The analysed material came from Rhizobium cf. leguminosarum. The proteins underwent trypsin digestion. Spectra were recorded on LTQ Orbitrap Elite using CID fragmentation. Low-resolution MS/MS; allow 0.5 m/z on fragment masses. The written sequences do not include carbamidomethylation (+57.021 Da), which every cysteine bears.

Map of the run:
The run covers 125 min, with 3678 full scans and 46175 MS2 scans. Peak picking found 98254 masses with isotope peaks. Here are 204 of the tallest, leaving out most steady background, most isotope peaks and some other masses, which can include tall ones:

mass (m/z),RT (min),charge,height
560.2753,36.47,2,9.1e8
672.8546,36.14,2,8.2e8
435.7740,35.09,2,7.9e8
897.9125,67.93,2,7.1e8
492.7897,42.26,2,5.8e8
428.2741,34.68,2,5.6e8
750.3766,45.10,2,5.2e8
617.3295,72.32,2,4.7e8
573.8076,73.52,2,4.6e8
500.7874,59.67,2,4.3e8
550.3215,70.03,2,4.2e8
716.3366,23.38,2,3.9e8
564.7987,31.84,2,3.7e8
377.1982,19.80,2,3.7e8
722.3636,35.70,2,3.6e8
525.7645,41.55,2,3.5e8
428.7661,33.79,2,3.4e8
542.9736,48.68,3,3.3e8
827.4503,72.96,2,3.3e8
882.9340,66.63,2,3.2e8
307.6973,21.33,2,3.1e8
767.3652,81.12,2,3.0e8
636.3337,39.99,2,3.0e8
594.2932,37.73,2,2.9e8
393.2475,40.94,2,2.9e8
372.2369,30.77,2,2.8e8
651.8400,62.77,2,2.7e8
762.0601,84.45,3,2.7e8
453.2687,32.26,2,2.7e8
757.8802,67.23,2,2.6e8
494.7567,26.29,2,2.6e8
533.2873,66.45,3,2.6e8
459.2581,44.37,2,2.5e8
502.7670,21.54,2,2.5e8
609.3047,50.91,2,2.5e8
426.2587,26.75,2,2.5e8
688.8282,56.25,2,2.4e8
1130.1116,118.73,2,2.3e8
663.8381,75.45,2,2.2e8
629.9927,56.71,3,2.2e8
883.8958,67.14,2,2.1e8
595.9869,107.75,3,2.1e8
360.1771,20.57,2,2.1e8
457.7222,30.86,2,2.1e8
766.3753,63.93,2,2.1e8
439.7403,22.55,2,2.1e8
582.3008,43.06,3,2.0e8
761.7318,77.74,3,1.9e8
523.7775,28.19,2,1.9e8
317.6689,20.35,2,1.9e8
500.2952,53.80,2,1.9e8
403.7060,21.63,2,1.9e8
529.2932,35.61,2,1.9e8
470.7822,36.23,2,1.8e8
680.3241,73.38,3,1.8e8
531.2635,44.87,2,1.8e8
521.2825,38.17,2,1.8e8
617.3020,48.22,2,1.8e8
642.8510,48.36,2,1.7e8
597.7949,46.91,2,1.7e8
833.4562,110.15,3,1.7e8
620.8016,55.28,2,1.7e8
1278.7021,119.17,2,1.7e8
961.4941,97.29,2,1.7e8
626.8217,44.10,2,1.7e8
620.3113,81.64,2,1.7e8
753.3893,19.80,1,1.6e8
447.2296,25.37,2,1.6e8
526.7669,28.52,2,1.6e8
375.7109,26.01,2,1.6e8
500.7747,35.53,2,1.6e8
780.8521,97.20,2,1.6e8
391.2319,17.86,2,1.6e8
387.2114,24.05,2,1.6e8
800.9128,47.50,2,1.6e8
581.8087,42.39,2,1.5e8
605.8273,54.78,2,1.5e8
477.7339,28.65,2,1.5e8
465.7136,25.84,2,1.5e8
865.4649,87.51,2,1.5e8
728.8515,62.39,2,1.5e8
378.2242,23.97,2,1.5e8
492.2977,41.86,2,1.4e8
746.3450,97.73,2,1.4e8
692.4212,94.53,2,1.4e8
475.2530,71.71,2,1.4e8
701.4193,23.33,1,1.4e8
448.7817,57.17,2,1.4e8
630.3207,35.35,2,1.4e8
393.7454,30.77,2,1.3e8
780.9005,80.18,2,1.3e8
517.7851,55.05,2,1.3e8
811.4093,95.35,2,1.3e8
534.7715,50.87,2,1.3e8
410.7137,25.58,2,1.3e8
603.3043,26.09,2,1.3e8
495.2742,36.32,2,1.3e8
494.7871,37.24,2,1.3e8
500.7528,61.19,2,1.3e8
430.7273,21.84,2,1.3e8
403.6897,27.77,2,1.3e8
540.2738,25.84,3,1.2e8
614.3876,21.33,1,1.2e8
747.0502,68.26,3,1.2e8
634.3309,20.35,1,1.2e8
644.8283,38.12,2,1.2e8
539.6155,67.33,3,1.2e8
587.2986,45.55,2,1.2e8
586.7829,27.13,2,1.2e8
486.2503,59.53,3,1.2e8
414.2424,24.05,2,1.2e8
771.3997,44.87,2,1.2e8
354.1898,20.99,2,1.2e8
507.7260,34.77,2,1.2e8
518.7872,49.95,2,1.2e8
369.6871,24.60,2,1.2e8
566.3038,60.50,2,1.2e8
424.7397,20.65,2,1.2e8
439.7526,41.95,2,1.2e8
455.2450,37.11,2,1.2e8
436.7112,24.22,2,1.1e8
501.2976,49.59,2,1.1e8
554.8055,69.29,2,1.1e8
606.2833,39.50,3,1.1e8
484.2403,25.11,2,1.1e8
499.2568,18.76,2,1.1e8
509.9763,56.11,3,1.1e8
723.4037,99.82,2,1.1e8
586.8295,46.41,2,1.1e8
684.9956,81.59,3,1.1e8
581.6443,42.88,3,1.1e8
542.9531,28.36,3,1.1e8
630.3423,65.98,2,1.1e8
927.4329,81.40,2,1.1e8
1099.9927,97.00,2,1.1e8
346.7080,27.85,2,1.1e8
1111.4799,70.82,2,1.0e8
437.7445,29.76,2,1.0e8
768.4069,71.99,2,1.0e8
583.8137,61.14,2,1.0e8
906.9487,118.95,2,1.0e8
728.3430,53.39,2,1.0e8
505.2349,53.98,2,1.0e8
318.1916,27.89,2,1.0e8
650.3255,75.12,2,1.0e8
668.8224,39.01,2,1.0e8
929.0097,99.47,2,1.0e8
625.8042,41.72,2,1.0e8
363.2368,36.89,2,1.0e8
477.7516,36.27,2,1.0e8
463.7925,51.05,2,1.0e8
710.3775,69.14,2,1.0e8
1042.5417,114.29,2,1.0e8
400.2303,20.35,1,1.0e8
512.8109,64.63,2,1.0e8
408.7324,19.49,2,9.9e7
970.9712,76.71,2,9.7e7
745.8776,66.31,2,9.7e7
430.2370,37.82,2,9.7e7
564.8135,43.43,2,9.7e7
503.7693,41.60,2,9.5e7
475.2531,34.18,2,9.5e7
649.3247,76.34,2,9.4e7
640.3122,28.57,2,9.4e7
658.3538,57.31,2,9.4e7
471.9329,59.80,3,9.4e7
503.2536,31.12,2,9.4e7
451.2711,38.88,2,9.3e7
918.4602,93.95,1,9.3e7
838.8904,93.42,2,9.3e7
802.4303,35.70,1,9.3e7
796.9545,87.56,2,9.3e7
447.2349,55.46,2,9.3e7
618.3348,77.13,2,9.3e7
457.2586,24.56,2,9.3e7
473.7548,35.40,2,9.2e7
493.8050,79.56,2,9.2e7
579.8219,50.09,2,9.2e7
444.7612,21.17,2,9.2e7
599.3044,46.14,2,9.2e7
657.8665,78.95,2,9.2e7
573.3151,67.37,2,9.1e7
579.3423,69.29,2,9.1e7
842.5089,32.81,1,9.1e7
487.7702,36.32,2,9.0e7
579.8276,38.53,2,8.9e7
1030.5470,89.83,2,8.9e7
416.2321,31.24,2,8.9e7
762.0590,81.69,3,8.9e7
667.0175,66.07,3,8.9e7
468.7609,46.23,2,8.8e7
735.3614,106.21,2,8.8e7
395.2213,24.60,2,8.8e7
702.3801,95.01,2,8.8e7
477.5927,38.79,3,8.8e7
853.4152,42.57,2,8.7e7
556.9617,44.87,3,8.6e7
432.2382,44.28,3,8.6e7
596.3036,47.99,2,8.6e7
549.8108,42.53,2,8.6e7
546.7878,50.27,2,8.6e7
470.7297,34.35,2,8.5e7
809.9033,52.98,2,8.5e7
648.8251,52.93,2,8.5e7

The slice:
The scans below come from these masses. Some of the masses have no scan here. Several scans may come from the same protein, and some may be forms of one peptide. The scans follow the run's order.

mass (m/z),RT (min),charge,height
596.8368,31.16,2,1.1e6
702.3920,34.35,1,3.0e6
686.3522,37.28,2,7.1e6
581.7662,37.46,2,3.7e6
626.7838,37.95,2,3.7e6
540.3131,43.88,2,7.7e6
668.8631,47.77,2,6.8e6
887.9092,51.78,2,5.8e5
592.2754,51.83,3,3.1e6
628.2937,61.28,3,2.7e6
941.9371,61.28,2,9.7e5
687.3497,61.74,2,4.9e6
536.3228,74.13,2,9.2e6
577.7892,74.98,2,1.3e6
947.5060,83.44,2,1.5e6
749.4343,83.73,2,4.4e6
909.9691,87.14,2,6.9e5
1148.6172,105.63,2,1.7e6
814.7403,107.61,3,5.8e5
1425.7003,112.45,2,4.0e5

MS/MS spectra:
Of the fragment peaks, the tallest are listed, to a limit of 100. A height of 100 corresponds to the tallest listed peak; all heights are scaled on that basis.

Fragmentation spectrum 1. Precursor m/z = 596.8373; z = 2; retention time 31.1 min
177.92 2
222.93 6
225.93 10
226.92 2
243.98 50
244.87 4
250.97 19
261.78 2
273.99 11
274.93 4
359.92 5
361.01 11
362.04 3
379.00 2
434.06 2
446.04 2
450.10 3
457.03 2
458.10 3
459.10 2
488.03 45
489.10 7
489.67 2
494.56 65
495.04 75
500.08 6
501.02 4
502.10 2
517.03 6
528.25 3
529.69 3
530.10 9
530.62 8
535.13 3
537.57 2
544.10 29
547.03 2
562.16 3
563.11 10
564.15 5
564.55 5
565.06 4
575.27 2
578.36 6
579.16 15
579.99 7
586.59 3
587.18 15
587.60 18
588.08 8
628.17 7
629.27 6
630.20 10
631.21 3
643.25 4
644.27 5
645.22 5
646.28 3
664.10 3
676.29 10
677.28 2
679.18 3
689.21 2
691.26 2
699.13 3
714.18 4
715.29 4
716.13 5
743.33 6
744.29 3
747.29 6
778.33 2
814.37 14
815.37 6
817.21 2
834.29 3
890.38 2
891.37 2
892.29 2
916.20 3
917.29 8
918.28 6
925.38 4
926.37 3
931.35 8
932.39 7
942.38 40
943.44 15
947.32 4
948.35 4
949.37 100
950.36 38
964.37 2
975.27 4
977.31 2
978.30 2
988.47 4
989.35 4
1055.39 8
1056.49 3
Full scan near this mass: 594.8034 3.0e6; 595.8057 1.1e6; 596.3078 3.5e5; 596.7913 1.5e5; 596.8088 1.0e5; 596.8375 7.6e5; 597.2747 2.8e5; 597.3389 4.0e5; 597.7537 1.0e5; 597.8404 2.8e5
First choice: HLQALIASDPK
Probability: 99%
Protein: Tetratricopeptide repeat protein (HLI17_33475, A0A7Y2RC26, Rhizobium laguerreae)
Interpreted peaks: 222.93 [a(2)], 225.93 [y(2)-H2O], 243.98 [y(2)], 250.97 [b(2)], 361.01 [b(3)-H2O], 379.00 [b(3)], 446.04 [y(4)], 450.10 [b(4)], 500.08 [y(5)-NH3], 563.11 [b(5)], 564.15 [b(5) iso1], 587.60 [prec-H2O(2+)], 630.20 [y(6)], 631.21 [y(6) iso1], 676.29 [b(6)], 677.28 [b(6) iso1], 743.33 [y(7)], 744.29 [y(7) iso1], 747.29 [b(7)], 814.37 [y(8)], 815.37 [y(8) iso1], 834.29 [b(8)], 925.38 [y(9)-NH3], 926.37 [y(9)-NH3 iso1], 931.35 [b(9)-H2O], 942.38 [y(9)], 943.44 [y(9) iso1], 949.37 [b(9)], 950.36 [b(9) iso1], 1055.39 [y(10)], 1056.49 [y(10) iso1]

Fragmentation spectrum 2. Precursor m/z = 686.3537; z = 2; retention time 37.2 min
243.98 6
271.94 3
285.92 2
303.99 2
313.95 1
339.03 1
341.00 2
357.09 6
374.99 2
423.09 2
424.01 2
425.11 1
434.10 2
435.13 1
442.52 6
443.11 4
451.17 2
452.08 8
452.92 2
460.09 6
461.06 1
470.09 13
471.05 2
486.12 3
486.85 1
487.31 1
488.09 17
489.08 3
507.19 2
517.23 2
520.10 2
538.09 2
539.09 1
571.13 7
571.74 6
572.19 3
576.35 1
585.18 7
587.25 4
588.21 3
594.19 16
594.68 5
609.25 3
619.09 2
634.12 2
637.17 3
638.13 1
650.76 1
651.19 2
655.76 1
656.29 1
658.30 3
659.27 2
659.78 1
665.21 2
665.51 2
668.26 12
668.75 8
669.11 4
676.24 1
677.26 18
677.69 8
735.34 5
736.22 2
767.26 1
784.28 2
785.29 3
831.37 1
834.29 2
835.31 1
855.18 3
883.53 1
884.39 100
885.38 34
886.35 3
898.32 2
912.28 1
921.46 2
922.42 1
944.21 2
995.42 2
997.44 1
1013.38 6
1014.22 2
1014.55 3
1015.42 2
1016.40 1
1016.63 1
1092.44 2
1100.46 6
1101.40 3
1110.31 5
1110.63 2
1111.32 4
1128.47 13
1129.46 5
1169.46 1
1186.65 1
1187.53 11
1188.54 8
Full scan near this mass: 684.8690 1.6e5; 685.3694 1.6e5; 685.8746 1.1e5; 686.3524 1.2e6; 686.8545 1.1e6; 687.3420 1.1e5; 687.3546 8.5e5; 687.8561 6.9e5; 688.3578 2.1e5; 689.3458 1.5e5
First choice: ALSSEPEATEIPK
Probability: 99%
Protein: a variant or close relative of Tetratricopeptide repeat protein (HLI17_33475, A0A7Y2RC26, Rhizobium laguerreae)
Interpreted peaks: 271.94 [b(3)], 357.09 [y(3)], 460.09 [a(5)], 470.09 [b(5)-H2O], 471.05 [b(5)-H2O iso1], 486.12 [y(4)], 488.09 [b(5)], 489.08 [b(5) iso1], 507.19 [y(9)(2+)], 585.18 [b(6)], 587.25 [y(5)], 594.19 [y(11)(2+)], 658.30 [y(6)], 677.26 [prec-H2O(2+)], 785.29 [b(8)], 884.39 [y(8)], 885.38 [y(8) iso1], 886.35 [b(9)], 1013.38 [y(9)], 1014.22 [y(9) iso1], 1128.47 [b(11)], 1129.46 [b(11) iso1], 1187.53 [y(11)], 1188.54 [y(11) iso1]

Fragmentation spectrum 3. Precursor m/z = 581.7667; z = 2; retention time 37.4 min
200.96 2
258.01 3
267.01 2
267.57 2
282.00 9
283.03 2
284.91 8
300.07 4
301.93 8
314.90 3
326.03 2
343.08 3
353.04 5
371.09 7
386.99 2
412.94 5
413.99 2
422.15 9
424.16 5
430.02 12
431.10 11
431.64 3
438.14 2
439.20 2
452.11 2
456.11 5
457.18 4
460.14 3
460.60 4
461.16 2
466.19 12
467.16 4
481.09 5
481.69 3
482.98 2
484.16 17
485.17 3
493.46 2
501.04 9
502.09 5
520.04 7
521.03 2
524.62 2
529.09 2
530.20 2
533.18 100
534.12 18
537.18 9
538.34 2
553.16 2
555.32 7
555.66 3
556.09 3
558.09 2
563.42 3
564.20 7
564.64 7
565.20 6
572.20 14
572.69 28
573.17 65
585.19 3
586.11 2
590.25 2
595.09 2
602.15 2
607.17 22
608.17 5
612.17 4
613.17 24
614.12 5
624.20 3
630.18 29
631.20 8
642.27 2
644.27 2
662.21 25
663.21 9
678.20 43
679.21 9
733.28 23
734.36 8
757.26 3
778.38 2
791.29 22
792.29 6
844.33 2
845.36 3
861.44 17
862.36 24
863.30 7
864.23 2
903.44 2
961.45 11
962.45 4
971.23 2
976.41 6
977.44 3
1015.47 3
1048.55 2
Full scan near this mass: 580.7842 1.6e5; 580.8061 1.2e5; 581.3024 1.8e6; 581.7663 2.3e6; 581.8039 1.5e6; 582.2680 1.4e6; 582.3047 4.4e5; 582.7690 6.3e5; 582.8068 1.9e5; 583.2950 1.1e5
First choice: WDQAEPNFR
Probability: 99%
Protein: Tetratricopeptide repeat protein (HLI17_33475, A0A7Y2RC26, Rhizobium laguerreae)
Interpreted peaks: 301.93 [b(2)], 422.15 [y(7)-H2O(2+)], 430.02 [b(3)], 484.16 [b(4)-NH3], 485.17 [b(4)-NH3 iso1], 501.04 [b(4)], 533.18 [y(4)], 534.12 [y(4) iso1], 573.17 [prec-H2O(2+)], 612.17 [b(5)-H2O], 613.17 [b(5)-NH3], 614.12 [b(5)-NH3 iso1], 630.18 [b(5)], 631.20 [b(5) iso1], 662.21 [y(5)], 663.21 [y(5) iso1], 733.28 [y(6)], 734.36 [y(6) iso1], 844.33 [y(7)-NH3], 861.44 [y(7)], 971.23 [b(8)-NH3], 976.41 [y(8)], 977.44 [y(8) iso1]

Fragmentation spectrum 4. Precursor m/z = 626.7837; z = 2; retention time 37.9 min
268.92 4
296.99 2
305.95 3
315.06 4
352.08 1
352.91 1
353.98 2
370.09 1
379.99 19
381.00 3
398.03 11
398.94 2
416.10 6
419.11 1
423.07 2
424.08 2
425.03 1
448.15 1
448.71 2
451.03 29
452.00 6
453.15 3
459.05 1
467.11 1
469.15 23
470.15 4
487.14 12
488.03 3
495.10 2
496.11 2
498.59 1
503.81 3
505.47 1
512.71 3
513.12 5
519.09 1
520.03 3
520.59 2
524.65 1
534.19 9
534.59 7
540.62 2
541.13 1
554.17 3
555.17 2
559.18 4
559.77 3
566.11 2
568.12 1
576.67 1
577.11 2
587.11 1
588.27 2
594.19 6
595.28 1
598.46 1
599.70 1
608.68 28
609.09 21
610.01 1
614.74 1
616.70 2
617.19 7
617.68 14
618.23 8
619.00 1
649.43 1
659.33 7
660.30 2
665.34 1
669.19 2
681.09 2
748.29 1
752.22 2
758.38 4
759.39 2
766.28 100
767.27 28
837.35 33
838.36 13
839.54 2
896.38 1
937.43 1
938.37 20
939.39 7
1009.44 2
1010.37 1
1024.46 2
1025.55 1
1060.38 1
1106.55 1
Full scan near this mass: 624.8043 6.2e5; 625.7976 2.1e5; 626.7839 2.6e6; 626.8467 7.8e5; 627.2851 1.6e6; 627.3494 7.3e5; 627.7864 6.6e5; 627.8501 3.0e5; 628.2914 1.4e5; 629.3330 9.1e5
First choice: EGGATAPDTFMR
Probability: 99%
Protein: Tetratricopeptide repeat protein (HLI17_33475, A0A7Y2RC26, Rhizobium laguerreae)
Interpreted peaks: 296.99 [b(4)-H2O], 315.06 [b(4)], 398.03 [b(5)-H2O], 398.94 [b(5)-H2O iso1], 416.10 [b(5)], 453.15 [y(3)], 469.15 [b(6)-H2O], 470.15 [b(6)-H2O iso1], 487.14 [b(6)], 488.03 [b(6) iso1], 534.19 [y(10)(2+)], 554.17 [y(4)], 617.68 [prec-H2O(2+)], 766.28 [y(6)], 767.27 [y(6) iso1], 837.35 [y(7)], 838.36 [y(7) iso1], 938.37 [y(8)], 939.39 [y(8) iso1]

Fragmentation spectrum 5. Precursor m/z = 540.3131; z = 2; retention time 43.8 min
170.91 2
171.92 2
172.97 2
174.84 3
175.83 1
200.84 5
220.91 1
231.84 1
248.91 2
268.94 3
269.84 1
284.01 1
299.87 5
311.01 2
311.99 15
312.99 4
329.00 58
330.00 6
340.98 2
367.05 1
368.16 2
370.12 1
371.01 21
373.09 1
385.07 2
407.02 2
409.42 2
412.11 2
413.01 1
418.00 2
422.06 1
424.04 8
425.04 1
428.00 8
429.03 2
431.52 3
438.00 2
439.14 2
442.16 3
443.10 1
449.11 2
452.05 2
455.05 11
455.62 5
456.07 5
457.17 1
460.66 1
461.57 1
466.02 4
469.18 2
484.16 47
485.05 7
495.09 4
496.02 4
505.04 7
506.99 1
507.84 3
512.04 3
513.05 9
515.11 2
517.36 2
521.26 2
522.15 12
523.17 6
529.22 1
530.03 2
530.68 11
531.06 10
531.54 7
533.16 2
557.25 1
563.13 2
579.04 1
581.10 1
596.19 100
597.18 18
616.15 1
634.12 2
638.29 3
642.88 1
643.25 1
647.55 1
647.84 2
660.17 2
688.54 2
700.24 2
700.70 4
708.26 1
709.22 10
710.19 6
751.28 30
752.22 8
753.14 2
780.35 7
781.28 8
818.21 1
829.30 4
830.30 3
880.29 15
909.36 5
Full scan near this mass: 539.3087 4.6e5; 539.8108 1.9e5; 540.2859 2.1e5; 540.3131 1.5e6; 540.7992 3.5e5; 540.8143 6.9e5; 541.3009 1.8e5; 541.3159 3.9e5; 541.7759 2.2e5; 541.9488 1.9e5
First choice: AVEAIGPIPGR
Probability: 99%
Protein: Tetratricopeptide repeat protein (HLI17_33475, A0A7Y2RC26, Rhizobium laguerreae)
Interpreted peaks: 170.91 [b(2)], 174.84 [y(1)], 299.87 [b(3)], 311.01 [y(3)-H2O], 311.99 [y(3)-NH3], 329.00 [y(3)], 371.01 [b(4)], 424.04 [y(4)-H2O], 425.04 [y(4)-H2O iso1], 442.16 [y(4)], 455.05 [y(9)(2+)], 484.16 [b(5)], 485.05 [b(5) iso1], 522.15 [y(5)-NH3], 531.06 [prec-H2O(2+)], 596.19 [y(6)], 597.18 [y(6) iso1], 638.29 [b(7)], 709.22 [y(7)], 751.28 [b(8)], 752.22 [b(8) iso1], 780.35 [y(8)], 909.36 [y(9)]

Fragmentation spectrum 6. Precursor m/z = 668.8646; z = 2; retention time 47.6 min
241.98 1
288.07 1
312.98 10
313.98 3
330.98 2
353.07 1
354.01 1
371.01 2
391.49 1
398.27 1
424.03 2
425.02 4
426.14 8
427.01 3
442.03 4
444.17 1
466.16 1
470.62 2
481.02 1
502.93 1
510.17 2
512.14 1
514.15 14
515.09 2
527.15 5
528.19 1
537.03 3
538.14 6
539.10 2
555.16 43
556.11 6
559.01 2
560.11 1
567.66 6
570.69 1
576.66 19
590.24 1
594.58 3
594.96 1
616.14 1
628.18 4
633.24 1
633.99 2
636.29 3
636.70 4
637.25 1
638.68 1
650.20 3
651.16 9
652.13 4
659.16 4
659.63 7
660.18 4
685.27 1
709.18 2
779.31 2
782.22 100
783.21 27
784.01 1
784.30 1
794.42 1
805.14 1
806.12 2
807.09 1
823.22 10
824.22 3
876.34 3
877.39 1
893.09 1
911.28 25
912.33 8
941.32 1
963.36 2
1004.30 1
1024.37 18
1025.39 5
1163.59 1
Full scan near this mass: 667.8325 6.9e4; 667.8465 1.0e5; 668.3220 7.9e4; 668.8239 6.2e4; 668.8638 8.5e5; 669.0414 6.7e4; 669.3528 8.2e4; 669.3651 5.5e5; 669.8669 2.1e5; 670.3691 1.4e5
First choice: ALQIEPGNPEIR
Probability: 99%
Protein: Tetratricopeptide repeat protein (HLI17_33475, A0A7Y2RC26, Rhizobium laguerreae)
Interpreted peaks: 312.98 [b(3)], 426.14 [b(4)], 427.01 [b(4) iso1], 514.15 [y(4)], 515.09 [y(4) iso1], 527.15 [a(5)], 537.03 [b(5)-H2O], 538.14 [b(5)-NH3], 539.10 [b(5)-NH3 iso1], 555.16 [b(5)], 556.11 [b(5) iso1], 567.66 [y(10)-H2O(2+)], 576.66 [y(10)(2+)], 628.18 [y(5)], 659.63 [prec-H2O(2+)], 782.22 [y(7)], 783.21 [y(7) iso1], 823.22 [b(8)], 824.22 [b(8) iso1], 911.28 [y(8)], 912.33 [y(8) iso1], 1024.37 [y(9)], 1025.39 [y(9) iso1]

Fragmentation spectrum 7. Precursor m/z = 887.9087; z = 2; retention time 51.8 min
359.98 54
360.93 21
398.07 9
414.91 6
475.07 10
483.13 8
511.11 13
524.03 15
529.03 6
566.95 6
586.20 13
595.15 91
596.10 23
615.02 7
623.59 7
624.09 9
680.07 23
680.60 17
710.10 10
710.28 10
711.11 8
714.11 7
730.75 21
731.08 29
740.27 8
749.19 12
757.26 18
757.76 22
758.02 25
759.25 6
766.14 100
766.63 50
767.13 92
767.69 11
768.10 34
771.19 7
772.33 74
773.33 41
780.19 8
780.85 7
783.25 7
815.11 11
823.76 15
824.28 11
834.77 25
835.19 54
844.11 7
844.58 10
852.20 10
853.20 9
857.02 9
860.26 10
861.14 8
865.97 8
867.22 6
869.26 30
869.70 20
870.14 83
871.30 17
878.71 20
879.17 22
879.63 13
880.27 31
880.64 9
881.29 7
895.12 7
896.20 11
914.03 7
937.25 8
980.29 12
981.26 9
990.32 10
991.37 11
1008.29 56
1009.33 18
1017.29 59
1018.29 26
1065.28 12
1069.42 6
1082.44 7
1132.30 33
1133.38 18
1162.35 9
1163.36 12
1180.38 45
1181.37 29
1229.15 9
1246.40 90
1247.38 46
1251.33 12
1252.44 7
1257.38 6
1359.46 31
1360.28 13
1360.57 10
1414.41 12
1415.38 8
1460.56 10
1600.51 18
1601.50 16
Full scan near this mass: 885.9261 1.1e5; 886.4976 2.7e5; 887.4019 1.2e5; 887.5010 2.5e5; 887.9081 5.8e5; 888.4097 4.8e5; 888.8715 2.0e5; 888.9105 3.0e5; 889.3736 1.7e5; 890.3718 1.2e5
First choice: AGDATINDHLGDAYWR
Probability: 99%
Protein: Tetratricopeptide repeat protein (HLI17_33475, A0A7Y2RC26, Rhizobium laguerreae)
Interpreted peaks: 398.07 [b(5)-H2O], 511.11 [b(6)-H2O], 524.03 [y(3)], 529.03 [b(6)], 595.15 [y(4)], 596.10 [y(4) iso1], 623.59 [y(10)(2+)], 710.10 [y(5)], 730.75 [y(12)(2+)], 740.27 [b(8)-H2O], 749.19 [y(6)-H2O], 766.14 [y(13)(2+)], 823.76 [y(14)(2+)], 852.20 [y(15)(2+)], 867.22 [a(9)], 878.71 [prec-H2O(2+)], 880.27 [y(7)], 895.12 [b(9)], 980.29 [a(10)], 990.32 [b(10)-H2O], 991.37 [b(10)-NH3], 1008.29 [b(10)], 1009.33 [b(10) iso1], 1017.29 [y(8)], 1018.29 [y(8) iso1], 1065.28 [b(11)], 1132.30 [y(9)], 1133.38 [y(9) iso1], 1162.35 [b(12)-H2O], 1163.36 [b(12)-NH3], 1180.38 [b(12)], 1181.37 [b(12) iso1], 1246.40 [y(10)], 1247.38 [y(10) iso1], 1251.33 [b(13)], 1252.44 [b(13) iso1], 1359.46 [y(11)], 1360.28 [y(11) iso1], 1414.41 [b(14)], 1415.38 [b(14) iso1], 1460.56 [y(12)], 1600.51 [b(15)], 1601.50 [b(15) iso1]

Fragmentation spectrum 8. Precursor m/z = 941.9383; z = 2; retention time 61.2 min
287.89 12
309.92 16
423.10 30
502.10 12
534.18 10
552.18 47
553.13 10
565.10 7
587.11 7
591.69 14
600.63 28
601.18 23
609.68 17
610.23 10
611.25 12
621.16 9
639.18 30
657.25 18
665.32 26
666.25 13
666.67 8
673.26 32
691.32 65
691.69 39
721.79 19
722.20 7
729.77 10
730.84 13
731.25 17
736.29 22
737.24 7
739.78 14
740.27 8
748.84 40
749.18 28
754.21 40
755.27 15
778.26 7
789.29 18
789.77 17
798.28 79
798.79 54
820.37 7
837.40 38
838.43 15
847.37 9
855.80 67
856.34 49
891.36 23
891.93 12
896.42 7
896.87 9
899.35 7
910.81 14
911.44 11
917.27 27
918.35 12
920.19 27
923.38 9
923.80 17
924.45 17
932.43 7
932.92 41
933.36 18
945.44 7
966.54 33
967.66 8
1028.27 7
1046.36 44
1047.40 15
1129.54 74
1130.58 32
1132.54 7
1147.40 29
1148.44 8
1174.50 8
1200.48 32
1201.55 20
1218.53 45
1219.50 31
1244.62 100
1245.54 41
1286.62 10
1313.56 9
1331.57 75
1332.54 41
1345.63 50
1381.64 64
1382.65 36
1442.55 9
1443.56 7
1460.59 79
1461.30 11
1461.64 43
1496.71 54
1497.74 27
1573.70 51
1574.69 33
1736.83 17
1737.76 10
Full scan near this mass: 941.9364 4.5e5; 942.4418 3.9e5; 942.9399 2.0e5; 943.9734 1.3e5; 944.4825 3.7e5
First choice: TADVDHDYETAIELYK
Probability: 99%
Protein: Tetratricopeptide repeat protein (HLI17_33475, A0A7Y2RC26, Rhizobium laguerreae)
Interpreted peaks: 423.10 [y(3)], 502.10 [b(5)], 534.18 [y(4)-H2O], 552.18 [y(4)], 553.13 [y(4) iso1], 609.68 [b(11)(2+)], 611.25 [a(6)], 621.16 [b(6)-H2O], 639.18 [b(6)], 665.32 [y(5)], 666.25 [y(5) iso1], 691.32 [y(11)(2+)], 730.84 [b(13)(2+)], 736.29 [b(7)-H2O], 748.84 [y(12)(2+)], 754.21 [b(7)], 755.27 [b(7) iso1], 798.28 [y(13)(2+)], 820.37 [y(7)-NH3], 837.40 [y(7)], 838.43 [y(7) iso1], 855.80 [y(14)(2+)], 891.36 [y(15)(2+)], 899.35 [b(8)-H2O], 917.27 [b(8)], 918.35 [b(8) iso1], 932.92 [prec-H2O(2+)], 966.54 [y(8)], 967.66 [y(8) iso1], 1028.27 [b(9)-H2O], 1046.36 [b(9)], 1047.40 [b(9) iso1], 1129.54 [y(9)], 1130.58 [y(9) iso1], 1147.40 [b(10)], 1148.44 [b(10) iso1], 1200.48 [b(11)-H2O], 1201.55 [b(11)-H2O iso1], 1218.53 [b(11)], 1219.50 [b(11) iso1], 1244.62 [y(10)], 1245.54 [y(10) iso1], 1313.56 [b(12)-H2O], 1331.57 [b(12)], 1332.54 [b(12) iso1], 1381.64 [y(11)], 1382.65 [y(11) iso1], 1442.55 [b(13)-H2O], 1443.56 [b(13)-H2O iso1], 1460.59 [b(13)], 1496.71 [y(12)], 1497.74 [y(12) iso1], 1573.70 [b(14)], 1574.69 [b(14) iso1], 1736.83 [b(15)], 1737.76 [b(15) iso1]

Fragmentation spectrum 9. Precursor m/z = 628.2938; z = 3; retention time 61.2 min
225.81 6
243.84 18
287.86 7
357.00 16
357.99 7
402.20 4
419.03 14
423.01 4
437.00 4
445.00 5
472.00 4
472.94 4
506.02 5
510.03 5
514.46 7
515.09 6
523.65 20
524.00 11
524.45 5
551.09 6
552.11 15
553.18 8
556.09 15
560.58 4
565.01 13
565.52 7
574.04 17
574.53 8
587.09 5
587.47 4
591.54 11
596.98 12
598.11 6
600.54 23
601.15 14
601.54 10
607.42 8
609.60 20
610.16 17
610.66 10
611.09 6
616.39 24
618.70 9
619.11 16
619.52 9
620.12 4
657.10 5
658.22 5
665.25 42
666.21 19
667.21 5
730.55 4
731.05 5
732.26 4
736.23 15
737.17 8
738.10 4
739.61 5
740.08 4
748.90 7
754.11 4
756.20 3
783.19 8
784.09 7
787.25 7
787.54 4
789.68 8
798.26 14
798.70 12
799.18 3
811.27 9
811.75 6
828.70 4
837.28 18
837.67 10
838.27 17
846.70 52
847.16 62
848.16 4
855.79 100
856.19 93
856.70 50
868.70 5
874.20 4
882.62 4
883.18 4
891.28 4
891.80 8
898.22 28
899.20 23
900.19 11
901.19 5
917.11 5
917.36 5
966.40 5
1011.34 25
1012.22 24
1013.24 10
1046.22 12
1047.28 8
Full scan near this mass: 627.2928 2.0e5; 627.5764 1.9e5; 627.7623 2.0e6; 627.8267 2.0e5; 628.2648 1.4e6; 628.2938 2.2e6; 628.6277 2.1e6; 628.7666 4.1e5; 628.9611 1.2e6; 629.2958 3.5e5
Same neutral mass as scan 8, in a different charge state and at about the same time. The peaks in common include scan 8's y(4), y(5), y(7), y(8), y(12)(2+), y(13)(2+), y(14)(2+) and y(15)(2+).
First choice: TADVDHDYETAIELYK
Probability: 99%
Protein: Tetratricopeptide repeat protein (HLI17_33475, A0A7Y2RC26, Rhizobium laguerreae)
Interpreted peaks: 287.86 [b(3)], 423.01 [y(3)], 523.65 [b(9)(2+)], 552.11 [y(4)], 574.04 [b(10)(2+)], 609.60 [b(11)(2+)], 665.25 [y(5)], 736.23 [y(6)], 737.17 [y(6) iso1], 748.90 [y(12)(2+)], 754.11 [b(7)], 787.25 [b(14)(2+)], 798.26 [y(13)(2+)], 837.28 [y(7)], 846.70 [y(14)-H2O(2+)], 855.79 [y(14)(2+)], 891.80 [y(15)(2+)], 917.36 [b(8)], 966.40 [y(8)], 1046.22 [b(9)], 1047.28 [b(9) iso1]

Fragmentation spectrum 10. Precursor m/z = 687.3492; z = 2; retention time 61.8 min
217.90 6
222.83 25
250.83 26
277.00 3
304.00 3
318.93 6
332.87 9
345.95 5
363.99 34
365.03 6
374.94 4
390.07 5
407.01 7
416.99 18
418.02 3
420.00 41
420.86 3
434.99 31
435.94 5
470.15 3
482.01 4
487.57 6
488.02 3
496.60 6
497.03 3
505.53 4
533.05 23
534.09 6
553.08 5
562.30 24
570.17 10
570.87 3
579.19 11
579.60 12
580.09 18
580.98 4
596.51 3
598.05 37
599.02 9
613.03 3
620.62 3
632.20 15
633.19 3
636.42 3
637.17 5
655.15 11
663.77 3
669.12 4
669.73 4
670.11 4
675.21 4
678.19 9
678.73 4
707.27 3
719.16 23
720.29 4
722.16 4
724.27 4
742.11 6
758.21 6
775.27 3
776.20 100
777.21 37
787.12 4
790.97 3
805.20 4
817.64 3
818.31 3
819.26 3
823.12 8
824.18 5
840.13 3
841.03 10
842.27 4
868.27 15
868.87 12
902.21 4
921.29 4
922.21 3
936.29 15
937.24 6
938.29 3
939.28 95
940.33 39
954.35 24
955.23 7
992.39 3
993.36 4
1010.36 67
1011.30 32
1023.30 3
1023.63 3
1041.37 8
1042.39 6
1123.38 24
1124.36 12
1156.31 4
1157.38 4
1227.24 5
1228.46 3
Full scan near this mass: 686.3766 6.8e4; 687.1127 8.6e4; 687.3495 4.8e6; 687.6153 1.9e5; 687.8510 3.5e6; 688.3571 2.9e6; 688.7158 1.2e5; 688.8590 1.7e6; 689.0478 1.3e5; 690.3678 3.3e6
First choice: SYLAYGSVLSDAK
Probability: 99%
Protein: Tetratricopeptide repeat protein (HLI17_33475, A0A7Y2RC26, Rhizobium laguerreae)
Interpreted peaks: 217.90 [y(2)], 222.83 [a(2)], 250.83 [b(2)], 332.87 [y(3)], 345.95 [b(3)-H2O], 363.99 [b(3)], 365.03 [b(3) iso1], 407.01 [a(4)], 416.99 [b(4)-H2O], 420.00 [y(4)], 420.86 [y(4) iso1], 434.99 [b(4)], 435.94 [b(4) iso1], 533.05 [y(5)], 534.09 [y(5) iso1], 562.30 [y(11)(2+)], 570.17 [a(5)], 580.09 [b(5)-H2O], 580.98 [b(5)-H2O iso1], 598.05 [b(5)], 599.02 [b(5) iso1], 632.20 [y(6)], 633.19 [y(6) iso1], 637.17 [b(6)-H2O], 655.15 [b(6)], 678.19 [prec-H2O(2+)], 719.16 [y(7)], 720.29 [y(7) iso1], 742.11 [b(7)], 758.21 [y(8)-H2O], 776.20 [y(8)], 777.21 [y(8) iso1], 823.12 [b(8)-H2O], 824.18 [b(8)-H2O iso1], 921.29 [y(9)-H2O], 936.29 [b(9)-H2O], 937.24 [b(9)-H2O iso1], 939.28 [y(9)], 940.33 [y(9) iso1], 954.35 [b(9)], 955.23 [b(9) iso1], 992.39 [y(10)-H2O], 993.36 [y(10)-NH3], 1010.36 [y(10)], 1011.30 [y(10) iso1], 1023.30 [b(10)-H2O], 1041.37 [b(10)], 1042.39 [b(10) iso1], 1123.38 [y(11)], 1124.36 [y(11) iso1], 1156.31 [b(11)], 1157.38 [b(11) iso1]

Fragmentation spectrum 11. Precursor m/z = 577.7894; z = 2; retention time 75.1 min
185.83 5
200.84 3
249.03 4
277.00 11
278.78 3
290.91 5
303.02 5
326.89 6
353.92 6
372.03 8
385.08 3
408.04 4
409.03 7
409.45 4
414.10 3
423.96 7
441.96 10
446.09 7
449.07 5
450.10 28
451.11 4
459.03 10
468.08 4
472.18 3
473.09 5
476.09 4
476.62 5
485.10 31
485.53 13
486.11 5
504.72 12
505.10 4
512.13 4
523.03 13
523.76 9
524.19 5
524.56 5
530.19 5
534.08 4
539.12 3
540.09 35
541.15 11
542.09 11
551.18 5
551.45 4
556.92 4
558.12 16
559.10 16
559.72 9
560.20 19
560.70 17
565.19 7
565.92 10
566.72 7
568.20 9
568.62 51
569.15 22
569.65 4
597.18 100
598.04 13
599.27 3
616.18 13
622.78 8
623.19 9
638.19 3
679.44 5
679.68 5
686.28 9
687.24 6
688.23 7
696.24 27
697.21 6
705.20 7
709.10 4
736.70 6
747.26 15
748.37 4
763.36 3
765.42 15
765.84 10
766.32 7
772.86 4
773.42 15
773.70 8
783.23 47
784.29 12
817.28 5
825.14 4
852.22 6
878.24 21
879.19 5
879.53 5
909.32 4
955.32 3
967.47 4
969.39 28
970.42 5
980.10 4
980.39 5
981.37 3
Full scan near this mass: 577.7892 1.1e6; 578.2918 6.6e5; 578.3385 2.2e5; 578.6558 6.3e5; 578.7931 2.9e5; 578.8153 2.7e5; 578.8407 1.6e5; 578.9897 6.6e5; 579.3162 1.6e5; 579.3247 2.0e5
First choice: ANWSVFFQR
Probability: 99%
Protein: Tetratricopeptide repeat protein (HLI17_33475, A0A7Y2RC26, Rhizobium laguerreae)
Interpreted peaks: 303.02 [y(2)], 372.03 [b(3)], 441.96 [b(4)-NH3], 450.10 [y(3)], 451.11 [y(3) iso1], 459.03 [b(4)], 485.10 [y(7)(2+)], 540.09 [b(5)-H2O], 558.12 [b(5)], 568.62 [prec-H2O(2+)], 597.18 [y(4)], 598.04 [y(4) iso1], 688.23 [b(6)-NH3], 696.24 [y(5)], 697.21 [y(5) iso1], 705.20 [b(6)], 783.23 [y(6)], 784.29 [y(6) iso1], 852.22 [b(7)], 969.39 [y(7)], 970.42 [y(7) iso1], 980.39 [b(8)], 981.37 [b(8) iso1]

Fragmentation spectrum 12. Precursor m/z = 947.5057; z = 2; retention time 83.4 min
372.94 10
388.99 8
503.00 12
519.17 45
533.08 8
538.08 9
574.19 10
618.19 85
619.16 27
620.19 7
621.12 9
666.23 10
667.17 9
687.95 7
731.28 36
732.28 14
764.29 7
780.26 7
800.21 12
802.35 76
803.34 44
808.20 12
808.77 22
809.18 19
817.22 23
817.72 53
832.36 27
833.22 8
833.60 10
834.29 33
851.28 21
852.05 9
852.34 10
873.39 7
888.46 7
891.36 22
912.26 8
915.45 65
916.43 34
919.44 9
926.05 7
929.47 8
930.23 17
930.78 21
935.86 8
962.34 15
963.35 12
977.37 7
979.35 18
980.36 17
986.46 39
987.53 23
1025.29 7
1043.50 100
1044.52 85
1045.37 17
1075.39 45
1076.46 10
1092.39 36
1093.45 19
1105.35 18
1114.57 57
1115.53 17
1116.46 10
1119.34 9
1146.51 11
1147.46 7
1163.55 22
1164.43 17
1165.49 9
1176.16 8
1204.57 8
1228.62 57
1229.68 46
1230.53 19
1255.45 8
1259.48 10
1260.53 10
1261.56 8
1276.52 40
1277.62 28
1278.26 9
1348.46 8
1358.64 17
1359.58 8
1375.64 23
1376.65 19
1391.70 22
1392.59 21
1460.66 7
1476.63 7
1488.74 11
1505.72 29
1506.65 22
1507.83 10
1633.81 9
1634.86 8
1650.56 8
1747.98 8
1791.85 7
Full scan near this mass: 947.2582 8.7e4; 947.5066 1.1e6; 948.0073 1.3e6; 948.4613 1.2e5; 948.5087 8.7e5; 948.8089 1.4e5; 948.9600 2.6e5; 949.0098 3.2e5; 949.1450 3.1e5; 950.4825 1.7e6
First choice: IFQNYNAGAIAIVTGDVK
Probability: 99%
Protein: Tetratricopeptide repeat protein (HLI17_33475, A0A7Y2RC26, Rhizobium laguerreae)
Interpreted peaks: 388.99 [b(3)], 519.17 [y(5)], 618.19 [y(6)], 619.16 [y(6) iso1], 666.23 [b(5)], 731.28 [y(7)], 732.28 [y(7) iso1], 780.26 [b(6)], 802.35 [y(8)], 803.34 [y(8) iso1], 817.72 [y(16)(2+)], 834.29 [b(7)-NH3], 851.28 [b(7)], 891.36 [b(8)-NH3 or y(17)(2+)], 915.45 [y(9)], 916.43 [y(9) iso1], 962.34 [b(9)-NH3], 963.35 [b(9)-NH3 iso1], 979.35 [b(9)], 986.46 [y(10)], 987.53 [y(10) iso1], 1043.50 [y(11)], 1075.39 [b(10)-NH3], 1076.46 [b(10)-NH3 iso1], 1092.39 [b(10)], 1093.45 [b(10) iso1], 1114.57 [y(12)], 1115.53 [y(12) iso1], 1146.51 [b(11)-NH3], 1147.46 [b(11)-NH3 iso1], 1163.55 [b(11)], 1164.43 [b(11) iso1], 1228.62 [y(13)], 1229.68 [y(13) iso1], 1259.48 [b(12)-NH3], 1260.53 [b(12)-NH3 iso1], 1276.52 [b(12)], 1277.62 [b(12) iso1], 1358.64 [b(13)-NH3], 1359.58 [b(13)-NH3 iso1], 1375.64 [b(13)], 1376.65 [b(13) iso1], 1391.70 [y(14)], 1392.59 [y(14) iso1], 1476.63 [b(14)], 1505.72 [y(15)], 1506.65 [y(15) iso1], 1633.81 [y(16)], 1634.86 [y(16) iso1], 1747.98 [b(17)]

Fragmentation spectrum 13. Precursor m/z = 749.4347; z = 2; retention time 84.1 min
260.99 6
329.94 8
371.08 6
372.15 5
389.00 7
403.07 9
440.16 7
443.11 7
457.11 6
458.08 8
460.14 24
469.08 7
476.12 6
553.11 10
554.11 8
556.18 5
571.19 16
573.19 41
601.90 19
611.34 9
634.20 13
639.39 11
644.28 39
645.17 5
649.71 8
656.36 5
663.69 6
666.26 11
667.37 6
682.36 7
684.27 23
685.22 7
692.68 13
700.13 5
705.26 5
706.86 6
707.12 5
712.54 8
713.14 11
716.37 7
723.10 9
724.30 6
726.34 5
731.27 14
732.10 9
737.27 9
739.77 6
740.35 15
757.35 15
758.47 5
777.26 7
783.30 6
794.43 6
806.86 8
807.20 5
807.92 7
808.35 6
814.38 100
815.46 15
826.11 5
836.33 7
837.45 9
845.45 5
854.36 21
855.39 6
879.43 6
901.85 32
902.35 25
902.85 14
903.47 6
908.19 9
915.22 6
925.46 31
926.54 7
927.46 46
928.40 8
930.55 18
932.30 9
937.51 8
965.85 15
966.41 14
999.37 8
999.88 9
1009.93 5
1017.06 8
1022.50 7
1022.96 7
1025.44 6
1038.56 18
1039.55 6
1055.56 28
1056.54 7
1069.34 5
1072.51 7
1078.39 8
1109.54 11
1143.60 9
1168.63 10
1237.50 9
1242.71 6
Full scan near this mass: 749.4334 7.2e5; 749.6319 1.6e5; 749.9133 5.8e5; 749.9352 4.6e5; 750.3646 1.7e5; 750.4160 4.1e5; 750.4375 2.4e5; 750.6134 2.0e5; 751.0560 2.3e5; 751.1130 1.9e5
First choice: ISELQLGLALAQGGK
Probability: 99%
Protein: Tetratricopeptide repeat protein (HLI17_33475, A0A7Y2RC26, Rhizobium laguerreae)
Interpreted peaks: 260.99 [y(3)], 371.08 [y(4)-H2O], 389.00 [y(4)], 460.14 [y(5)], 553.11 [b(5)-H2O], 556.18 [y(6)-NH3], 571.19 [b(5)], 573.19 [y(6)], 644.28 [y(7)], 645.17 [y(7) iso1], 656.36 [a(6)], 666.26 [b(6)-H2O], 684.27 [b(6)], 685.22 [b(6) iso1], 757.35 [y(8)], 758.47 [y(8) iso1], 814.38 [y(9)], 815.46 [y(9) iso1], 836.33 [b(8)-H2O], 837.45 [b(8)-NH3], 854.36 [b(8)], 855.39 [b(8) iso1], 925.46 [b(9)], 926.54 [b(9) iso1], 927.46 [y(10)], 928.40 [y(10) iso1], 1038.56 [b(10)], 1039.55 [b(10) iso1], 1055.56 [y(11)], 1056.54 [y(11) iso1], 1109.54 [b(11)], 1168.63 [y(12)], 1237.50 [b(12)]

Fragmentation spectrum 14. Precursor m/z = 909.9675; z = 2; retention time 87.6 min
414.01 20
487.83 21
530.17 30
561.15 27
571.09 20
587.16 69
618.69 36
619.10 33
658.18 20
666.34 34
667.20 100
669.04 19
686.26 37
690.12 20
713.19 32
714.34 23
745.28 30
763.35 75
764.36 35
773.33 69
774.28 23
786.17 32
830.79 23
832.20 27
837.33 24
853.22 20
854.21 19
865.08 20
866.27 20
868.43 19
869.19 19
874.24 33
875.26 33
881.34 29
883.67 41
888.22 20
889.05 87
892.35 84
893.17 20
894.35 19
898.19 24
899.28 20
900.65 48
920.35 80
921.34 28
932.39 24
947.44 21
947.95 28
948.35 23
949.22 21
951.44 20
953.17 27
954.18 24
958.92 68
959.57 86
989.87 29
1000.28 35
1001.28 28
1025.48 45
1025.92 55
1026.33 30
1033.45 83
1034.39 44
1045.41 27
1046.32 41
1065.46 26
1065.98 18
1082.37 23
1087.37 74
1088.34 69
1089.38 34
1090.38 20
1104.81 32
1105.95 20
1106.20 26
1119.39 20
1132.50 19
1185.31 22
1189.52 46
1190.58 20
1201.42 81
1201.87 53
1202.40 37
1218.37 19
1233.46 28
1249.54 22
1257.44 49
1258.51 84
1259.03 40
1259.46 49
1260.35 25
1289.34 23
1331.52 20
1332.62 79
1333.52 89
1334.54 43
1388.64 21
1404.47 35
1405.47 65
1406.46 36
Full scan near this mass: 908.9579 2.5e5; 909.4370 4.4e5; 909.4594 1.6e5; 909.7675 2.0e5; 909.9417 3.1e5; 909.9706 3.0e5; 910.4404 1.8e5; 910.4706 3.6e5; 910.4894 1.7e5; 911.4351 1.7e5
First choice: TAEEGAAGVLFSVGGALNR
Probability: 99%
Protein: Tetratricopeptide repeat protein (HLI17_33475, A0A7Y2RC26, Rhizobium laguerreae)
Interpreted peaks: 530.17 [y(5)], 587.16 [y(6)], 666.34 [y(14)(2+)], 686.26 [y(7)], 773.33 [y(8)], 774.28 [y(8) iso1], 786.17 [b(9)], 881.34 [b(10)-H2O], 900.65 [prec-H2O(2+)], 920.35 [y(9)], 921.34 [y(9) iso1], 1033.45 [y(10)], 1034.39 [y(10) iso1], 1046.32 [b(11)], 1132.50 [y(11)], 1189.52 [y(12)], 1190.58 [y(12) iso1], 1331.52 [y(14)], 1388.64 [y(15)]

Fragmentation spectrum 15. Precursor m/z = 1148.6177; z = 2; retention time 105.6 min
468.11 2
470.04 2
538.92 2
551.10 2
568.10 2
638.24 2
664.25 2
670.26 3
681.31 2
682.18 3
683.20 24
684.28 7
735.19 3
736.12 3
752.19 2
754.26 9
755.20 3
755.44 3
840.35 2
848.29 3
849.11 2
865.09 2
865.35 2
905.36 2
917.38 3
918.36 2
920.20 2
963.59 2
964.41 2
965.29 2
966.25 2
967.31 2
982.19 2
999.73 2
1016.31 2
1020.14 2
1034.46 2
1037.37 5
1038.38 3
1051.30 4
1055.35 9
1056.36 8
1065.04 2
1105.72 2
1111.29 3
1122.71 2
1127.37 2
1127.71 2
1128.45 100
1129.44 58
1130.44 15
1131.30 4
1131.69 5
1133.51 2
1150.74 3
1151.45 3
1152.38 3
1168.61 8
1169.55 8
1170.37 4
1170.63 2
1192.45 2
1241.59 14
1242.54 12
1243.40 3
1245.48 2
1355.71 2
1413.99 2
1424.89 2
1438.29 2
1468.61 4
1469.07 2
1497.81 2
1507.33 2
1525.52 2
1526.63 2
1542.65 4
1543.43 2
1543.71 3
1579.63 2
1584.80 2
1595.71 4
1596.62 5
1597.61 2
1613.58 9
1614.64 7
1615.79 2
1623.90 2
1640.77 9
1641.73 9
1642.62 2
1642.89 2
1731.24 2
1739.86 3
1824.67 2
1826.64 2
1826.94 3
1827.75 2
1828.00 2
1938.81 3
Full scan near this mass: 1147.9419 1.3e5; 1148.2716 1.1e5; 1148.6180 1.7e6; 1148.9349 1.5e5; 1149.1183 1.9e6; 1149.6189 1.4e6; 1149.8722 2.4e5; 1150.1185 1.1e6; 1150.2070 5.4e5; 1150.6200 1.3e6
First choice: ALDAVSVGDNLLPNYAPLNALR
Probability: 99%
Protein: Tetratricopeptide repeat protein (HLI17_33475, A0A7Y2RC26, Rhizobium laguerreae)
Interpreted peaks: 683.20 [y(6)], 684.28 [y(6) iso1], 754.26 [y(7)], 755.20 [y(7) iso1], 917.38 [y(8)], 918.36 [y(8) iso1], 963.59 [y(18)(2+)], 1037.37 [b(11)-H2O], 1055.35 [b(11)], 1128.45 [y(10)], 1129.44 [y(10) iso1], 1151.45 [b(12)-NH3], 1168.61 [b(12)], 1241.59 [y(11)], 1242.54 [y(11) iso1], 1468.61 [y(13)], 1542.65 [b(15)], 1595.71 [b(16)-H2O], 1596.62 [b(16)-NH3], 1597.61 [b(16)-NH3 iso1], 1613.58 [b(16)], 1614.64 [b(16) iso1], 1640.77 [y(15)], 1641.73 [y(15) iso1], 1739.86 [y(16)], 1826.94 [y(17)], 1827.75 [y(17) iso1]

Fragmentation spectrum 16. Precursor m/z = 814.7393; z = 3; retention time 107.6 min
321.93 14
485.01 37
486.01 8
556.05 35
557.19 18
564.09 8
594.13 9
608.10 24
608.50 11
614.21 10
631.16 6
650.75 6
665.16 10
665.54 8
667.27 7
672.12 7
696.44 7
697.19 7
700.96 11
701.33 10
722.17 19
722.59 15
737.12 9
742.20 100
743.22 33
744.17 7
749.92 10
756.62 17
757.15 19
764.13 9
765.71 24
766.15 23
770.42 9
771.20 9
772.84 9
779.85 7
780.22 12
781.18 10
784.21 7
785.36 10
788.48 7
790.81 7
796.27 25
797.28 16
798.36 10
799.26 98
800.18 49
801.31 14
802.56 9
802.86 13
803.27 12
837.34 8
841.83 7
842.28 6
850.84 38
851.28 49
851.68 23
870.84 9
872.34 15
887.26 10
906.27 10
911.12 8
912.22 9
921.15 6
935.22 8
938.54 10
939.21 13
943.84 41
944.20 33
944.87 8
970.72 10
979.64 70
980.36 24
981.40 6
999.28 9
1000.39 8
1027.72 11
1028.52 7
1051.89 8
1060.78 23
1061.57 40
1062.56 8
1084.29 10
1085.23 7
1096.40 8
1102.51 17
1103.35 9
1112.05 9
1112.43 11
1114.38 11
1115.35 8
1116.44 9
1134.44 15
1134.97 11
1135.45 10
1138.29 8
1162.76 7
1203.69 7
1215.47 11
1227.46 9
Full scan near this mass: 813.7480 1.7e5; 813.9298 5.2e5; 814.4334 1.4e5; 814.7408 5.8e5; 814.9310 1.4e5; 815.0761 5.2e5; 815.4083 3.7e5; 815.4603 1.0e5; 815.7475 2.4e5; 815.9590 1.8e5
First choice: AVDLRPDDGYIIDSLGWAYFR
Probability: 99%
Protein: Tetratricopeptide repeat protein (HLI17_33475, A0A7Y2RC26, Rhizobium laguerreae)
Interpreted peaks: 321.93 [y(2)], 485.01 [y(3)], 486.01 [y(3) iso1], 556.05 [y(4)], 608.10 [b(11)(2+)], 614.21 [y(10)(2+)], 722.17 [b(13)(2+)], 742.20 [y(5)], 743.22 [y(5) iso1], 765.71 [b(14)(2+)], 799.26 [y(6)], 800.18 [y(6) iso1], 841.83 [b(16)-H2O(2+)], 851.28 [b(16)(2+)], 912.22 [y(7)], 939.21 [b(9)], 943.84 [b(17)(2+)], 979.64 [b(18)(2+)], 999.28 [y(8)], 1051.89 [b(19)-H2O(2+)], 1060.78 [b(19)(2+)], 1096.40 [y(9)-H2O], 1102.51 [b(10)], 1103.35 [b(10) iso1], 1114.38 [y(9)], 1115.35 [y(9) iso1], 1134.44 [b(20)(2+)], 1215.47 [b(11)], 1227.46 [y(10)]

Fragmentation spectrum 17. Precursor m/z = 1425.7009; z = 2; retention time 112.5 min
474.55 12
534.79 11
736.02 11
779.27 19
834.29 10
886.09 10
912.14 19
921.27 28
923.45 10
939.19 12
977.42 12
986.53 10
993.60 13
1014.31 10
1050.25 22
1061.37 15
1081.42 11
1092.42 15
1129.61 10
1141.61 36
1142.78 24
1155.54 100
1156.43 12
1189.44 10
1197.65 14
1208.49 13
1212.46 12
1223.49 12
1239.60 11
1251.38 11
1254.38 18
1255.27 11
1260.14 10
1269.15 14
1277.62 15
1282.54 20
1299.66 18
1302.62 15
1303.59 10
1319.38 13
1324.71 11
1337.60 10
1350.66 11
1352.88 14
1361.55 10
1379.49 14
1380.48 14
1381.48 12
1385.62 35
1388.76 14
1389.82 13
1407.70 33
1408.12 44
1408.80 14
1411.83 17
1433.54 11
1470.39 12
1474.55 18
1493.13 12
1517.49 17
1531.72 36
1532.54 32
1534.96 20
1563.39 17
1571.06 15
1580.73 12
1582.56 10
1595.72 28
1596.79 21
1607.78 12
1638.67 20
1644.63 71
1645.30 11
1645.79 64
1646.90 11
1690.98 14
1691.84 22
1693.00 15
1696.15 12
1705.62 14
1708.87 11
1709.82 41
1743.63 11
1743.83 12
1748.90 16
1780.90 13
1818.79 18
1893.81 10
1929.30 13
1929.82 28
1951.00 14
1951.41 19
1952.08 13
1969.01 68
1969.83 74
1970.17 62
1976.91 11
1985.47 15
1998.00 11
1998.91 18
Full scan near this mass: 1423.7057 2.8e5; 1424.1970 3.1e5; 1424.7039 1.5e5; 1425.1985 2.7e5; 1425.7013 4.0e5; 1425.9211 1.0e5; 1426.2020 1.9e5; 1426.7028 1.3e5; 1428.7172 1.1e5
First choice: ALELNPDQ[+0.9840]PQVLNYLGYSWIDMNR
Probability: 40%
Runners-up: ALELN[+0.9840]PDQPQVLNYLGYSWIDMNR, 35%; ALELNPDQPQ[+0.9840]VLNYLGYSWIDMNR, 10%
Protein: Tetratricopeptide repeat protein (HLI17_33475, A0A7Y2RC26, Rhizobium laguerreae)
Interpreted peaks (first sequence): 834.29 [y(6)], 921.27 [y(7)], 1141.61 [y(9)], 1142.78 [y(9) iso1], 1155.54 [y(19)(2+)], 1189.44 [b(11)-NH3], 1254.38 [y(10)], 1255.27 [y(10) iso1], 1269.15 [y(21)(2+)], 1302.62 [b(12)-NH3], 1303.59 [b(12)-NH3 iso1], 1433.54 [b(13)], 1531.72 [y(12)], 1532.54 [y(12) iso1], 1644.63 [y(13)], 1691.84 [b(15)-H2O], 1693.00 [b(15)-H2O iso1], 1709.82 [b(15)], 1743.83 [y(14)], 1748.90 [b(16)-H2O], 1929.82 [b(17)], 1969.01 [y(16)], 1969.83 [y(16) iso1], 1998.91 [b(18)-H2O]

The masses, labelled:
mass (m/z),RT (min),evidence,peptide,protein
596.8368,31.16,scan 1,HLQALIASDPK,Tetratricopeptide repeat protein (A0A7Y2RC26)
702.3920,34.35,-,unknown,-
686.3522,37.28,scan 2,ALSSEPEATEIPK,a variant or close relative of Tetratricopeptide repeat protein (A0A7Y2RC26)
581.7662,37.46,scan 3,WDQAEPNFR,Tetratricopeptide repeat protein (A0A7Y2RC26)
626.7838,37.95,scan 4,EGGATAPDTFMR,Tetratricopeptide repeat protein (A0A7Y2RC26)
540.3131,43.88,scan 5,AVEAIGPIPGR,Tetratricopeptide repeat protein (A0A7Y2RC26)
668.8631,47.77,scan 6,ALQIEPGNPEIR,Tetratricopeptide repeat protein (A0A7Y2RC26)
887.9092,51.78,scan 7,AGDATINDHLGDAYWR,Tetratricopeptide repeat protein (A0A7Y2RC26)
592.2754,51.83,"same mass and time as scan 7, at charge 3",AGDATINDHLGDAYWR,Tetratricopeptide repeat protein (A0A7Y2RC26)
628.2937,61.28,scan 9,TADVDHDYETAIELYK,Tetratricopeptide repeat protein (A0A7Y2RC26)
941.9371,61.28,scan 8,TADVDHDYETAIELYK,Tetratricopeptide repeat protein (A0A7Y2RC26)
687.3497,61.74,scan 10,SYLAYGSVLSDAK,Tetratricopeptide repeat protein (A0A7Y2RC26)
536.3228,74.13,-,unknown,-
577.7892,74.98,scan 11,ANWSVFFQR,Tetratricopeptide repeat protein (A0A7Y2RC26)
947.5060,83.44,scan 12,IFQNYNAGAIAIVTGDVK,Tetratricopeptide repeat protein (A0A7Y2RC26)
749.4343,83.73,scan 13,ISELQLGLALAQGGK,Tetratricopeptide repeat protein (A0A7Y2RC26)
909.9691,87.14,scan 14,TAEEGAAGVLFSVGGALNR,Tetratricopeptide repeat protein (A0A7Y2RC26)
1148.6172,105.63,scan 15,ALDAVSVGDNLLPNYAPLNALR,Tetratricopeptide repeat protein (A0A7Y2RC26)
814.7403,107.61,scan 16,AVDLRPDDGYIIDSLGWAYFR,Tetratricopeptide repeat protein (A0A7Y2RC26)
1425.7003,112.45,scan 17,ALELNPDQ[+0.9840]PQVLNYLGYSWIDMNR (uncertain),Tetratricopeptide repeat protein (A0A7Y2RC26)

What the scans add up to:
- Scans 1, 2, 3, 4, 5, 6, 7, 8, 9, 10, 11, 12, 13, 14, 15, 16 and 17: 16 peptides of Tetratricopeptide repeat protein (HLI17_33475, A0A7Y2RC26, Rhizobium laguerreae) or of its close relatives.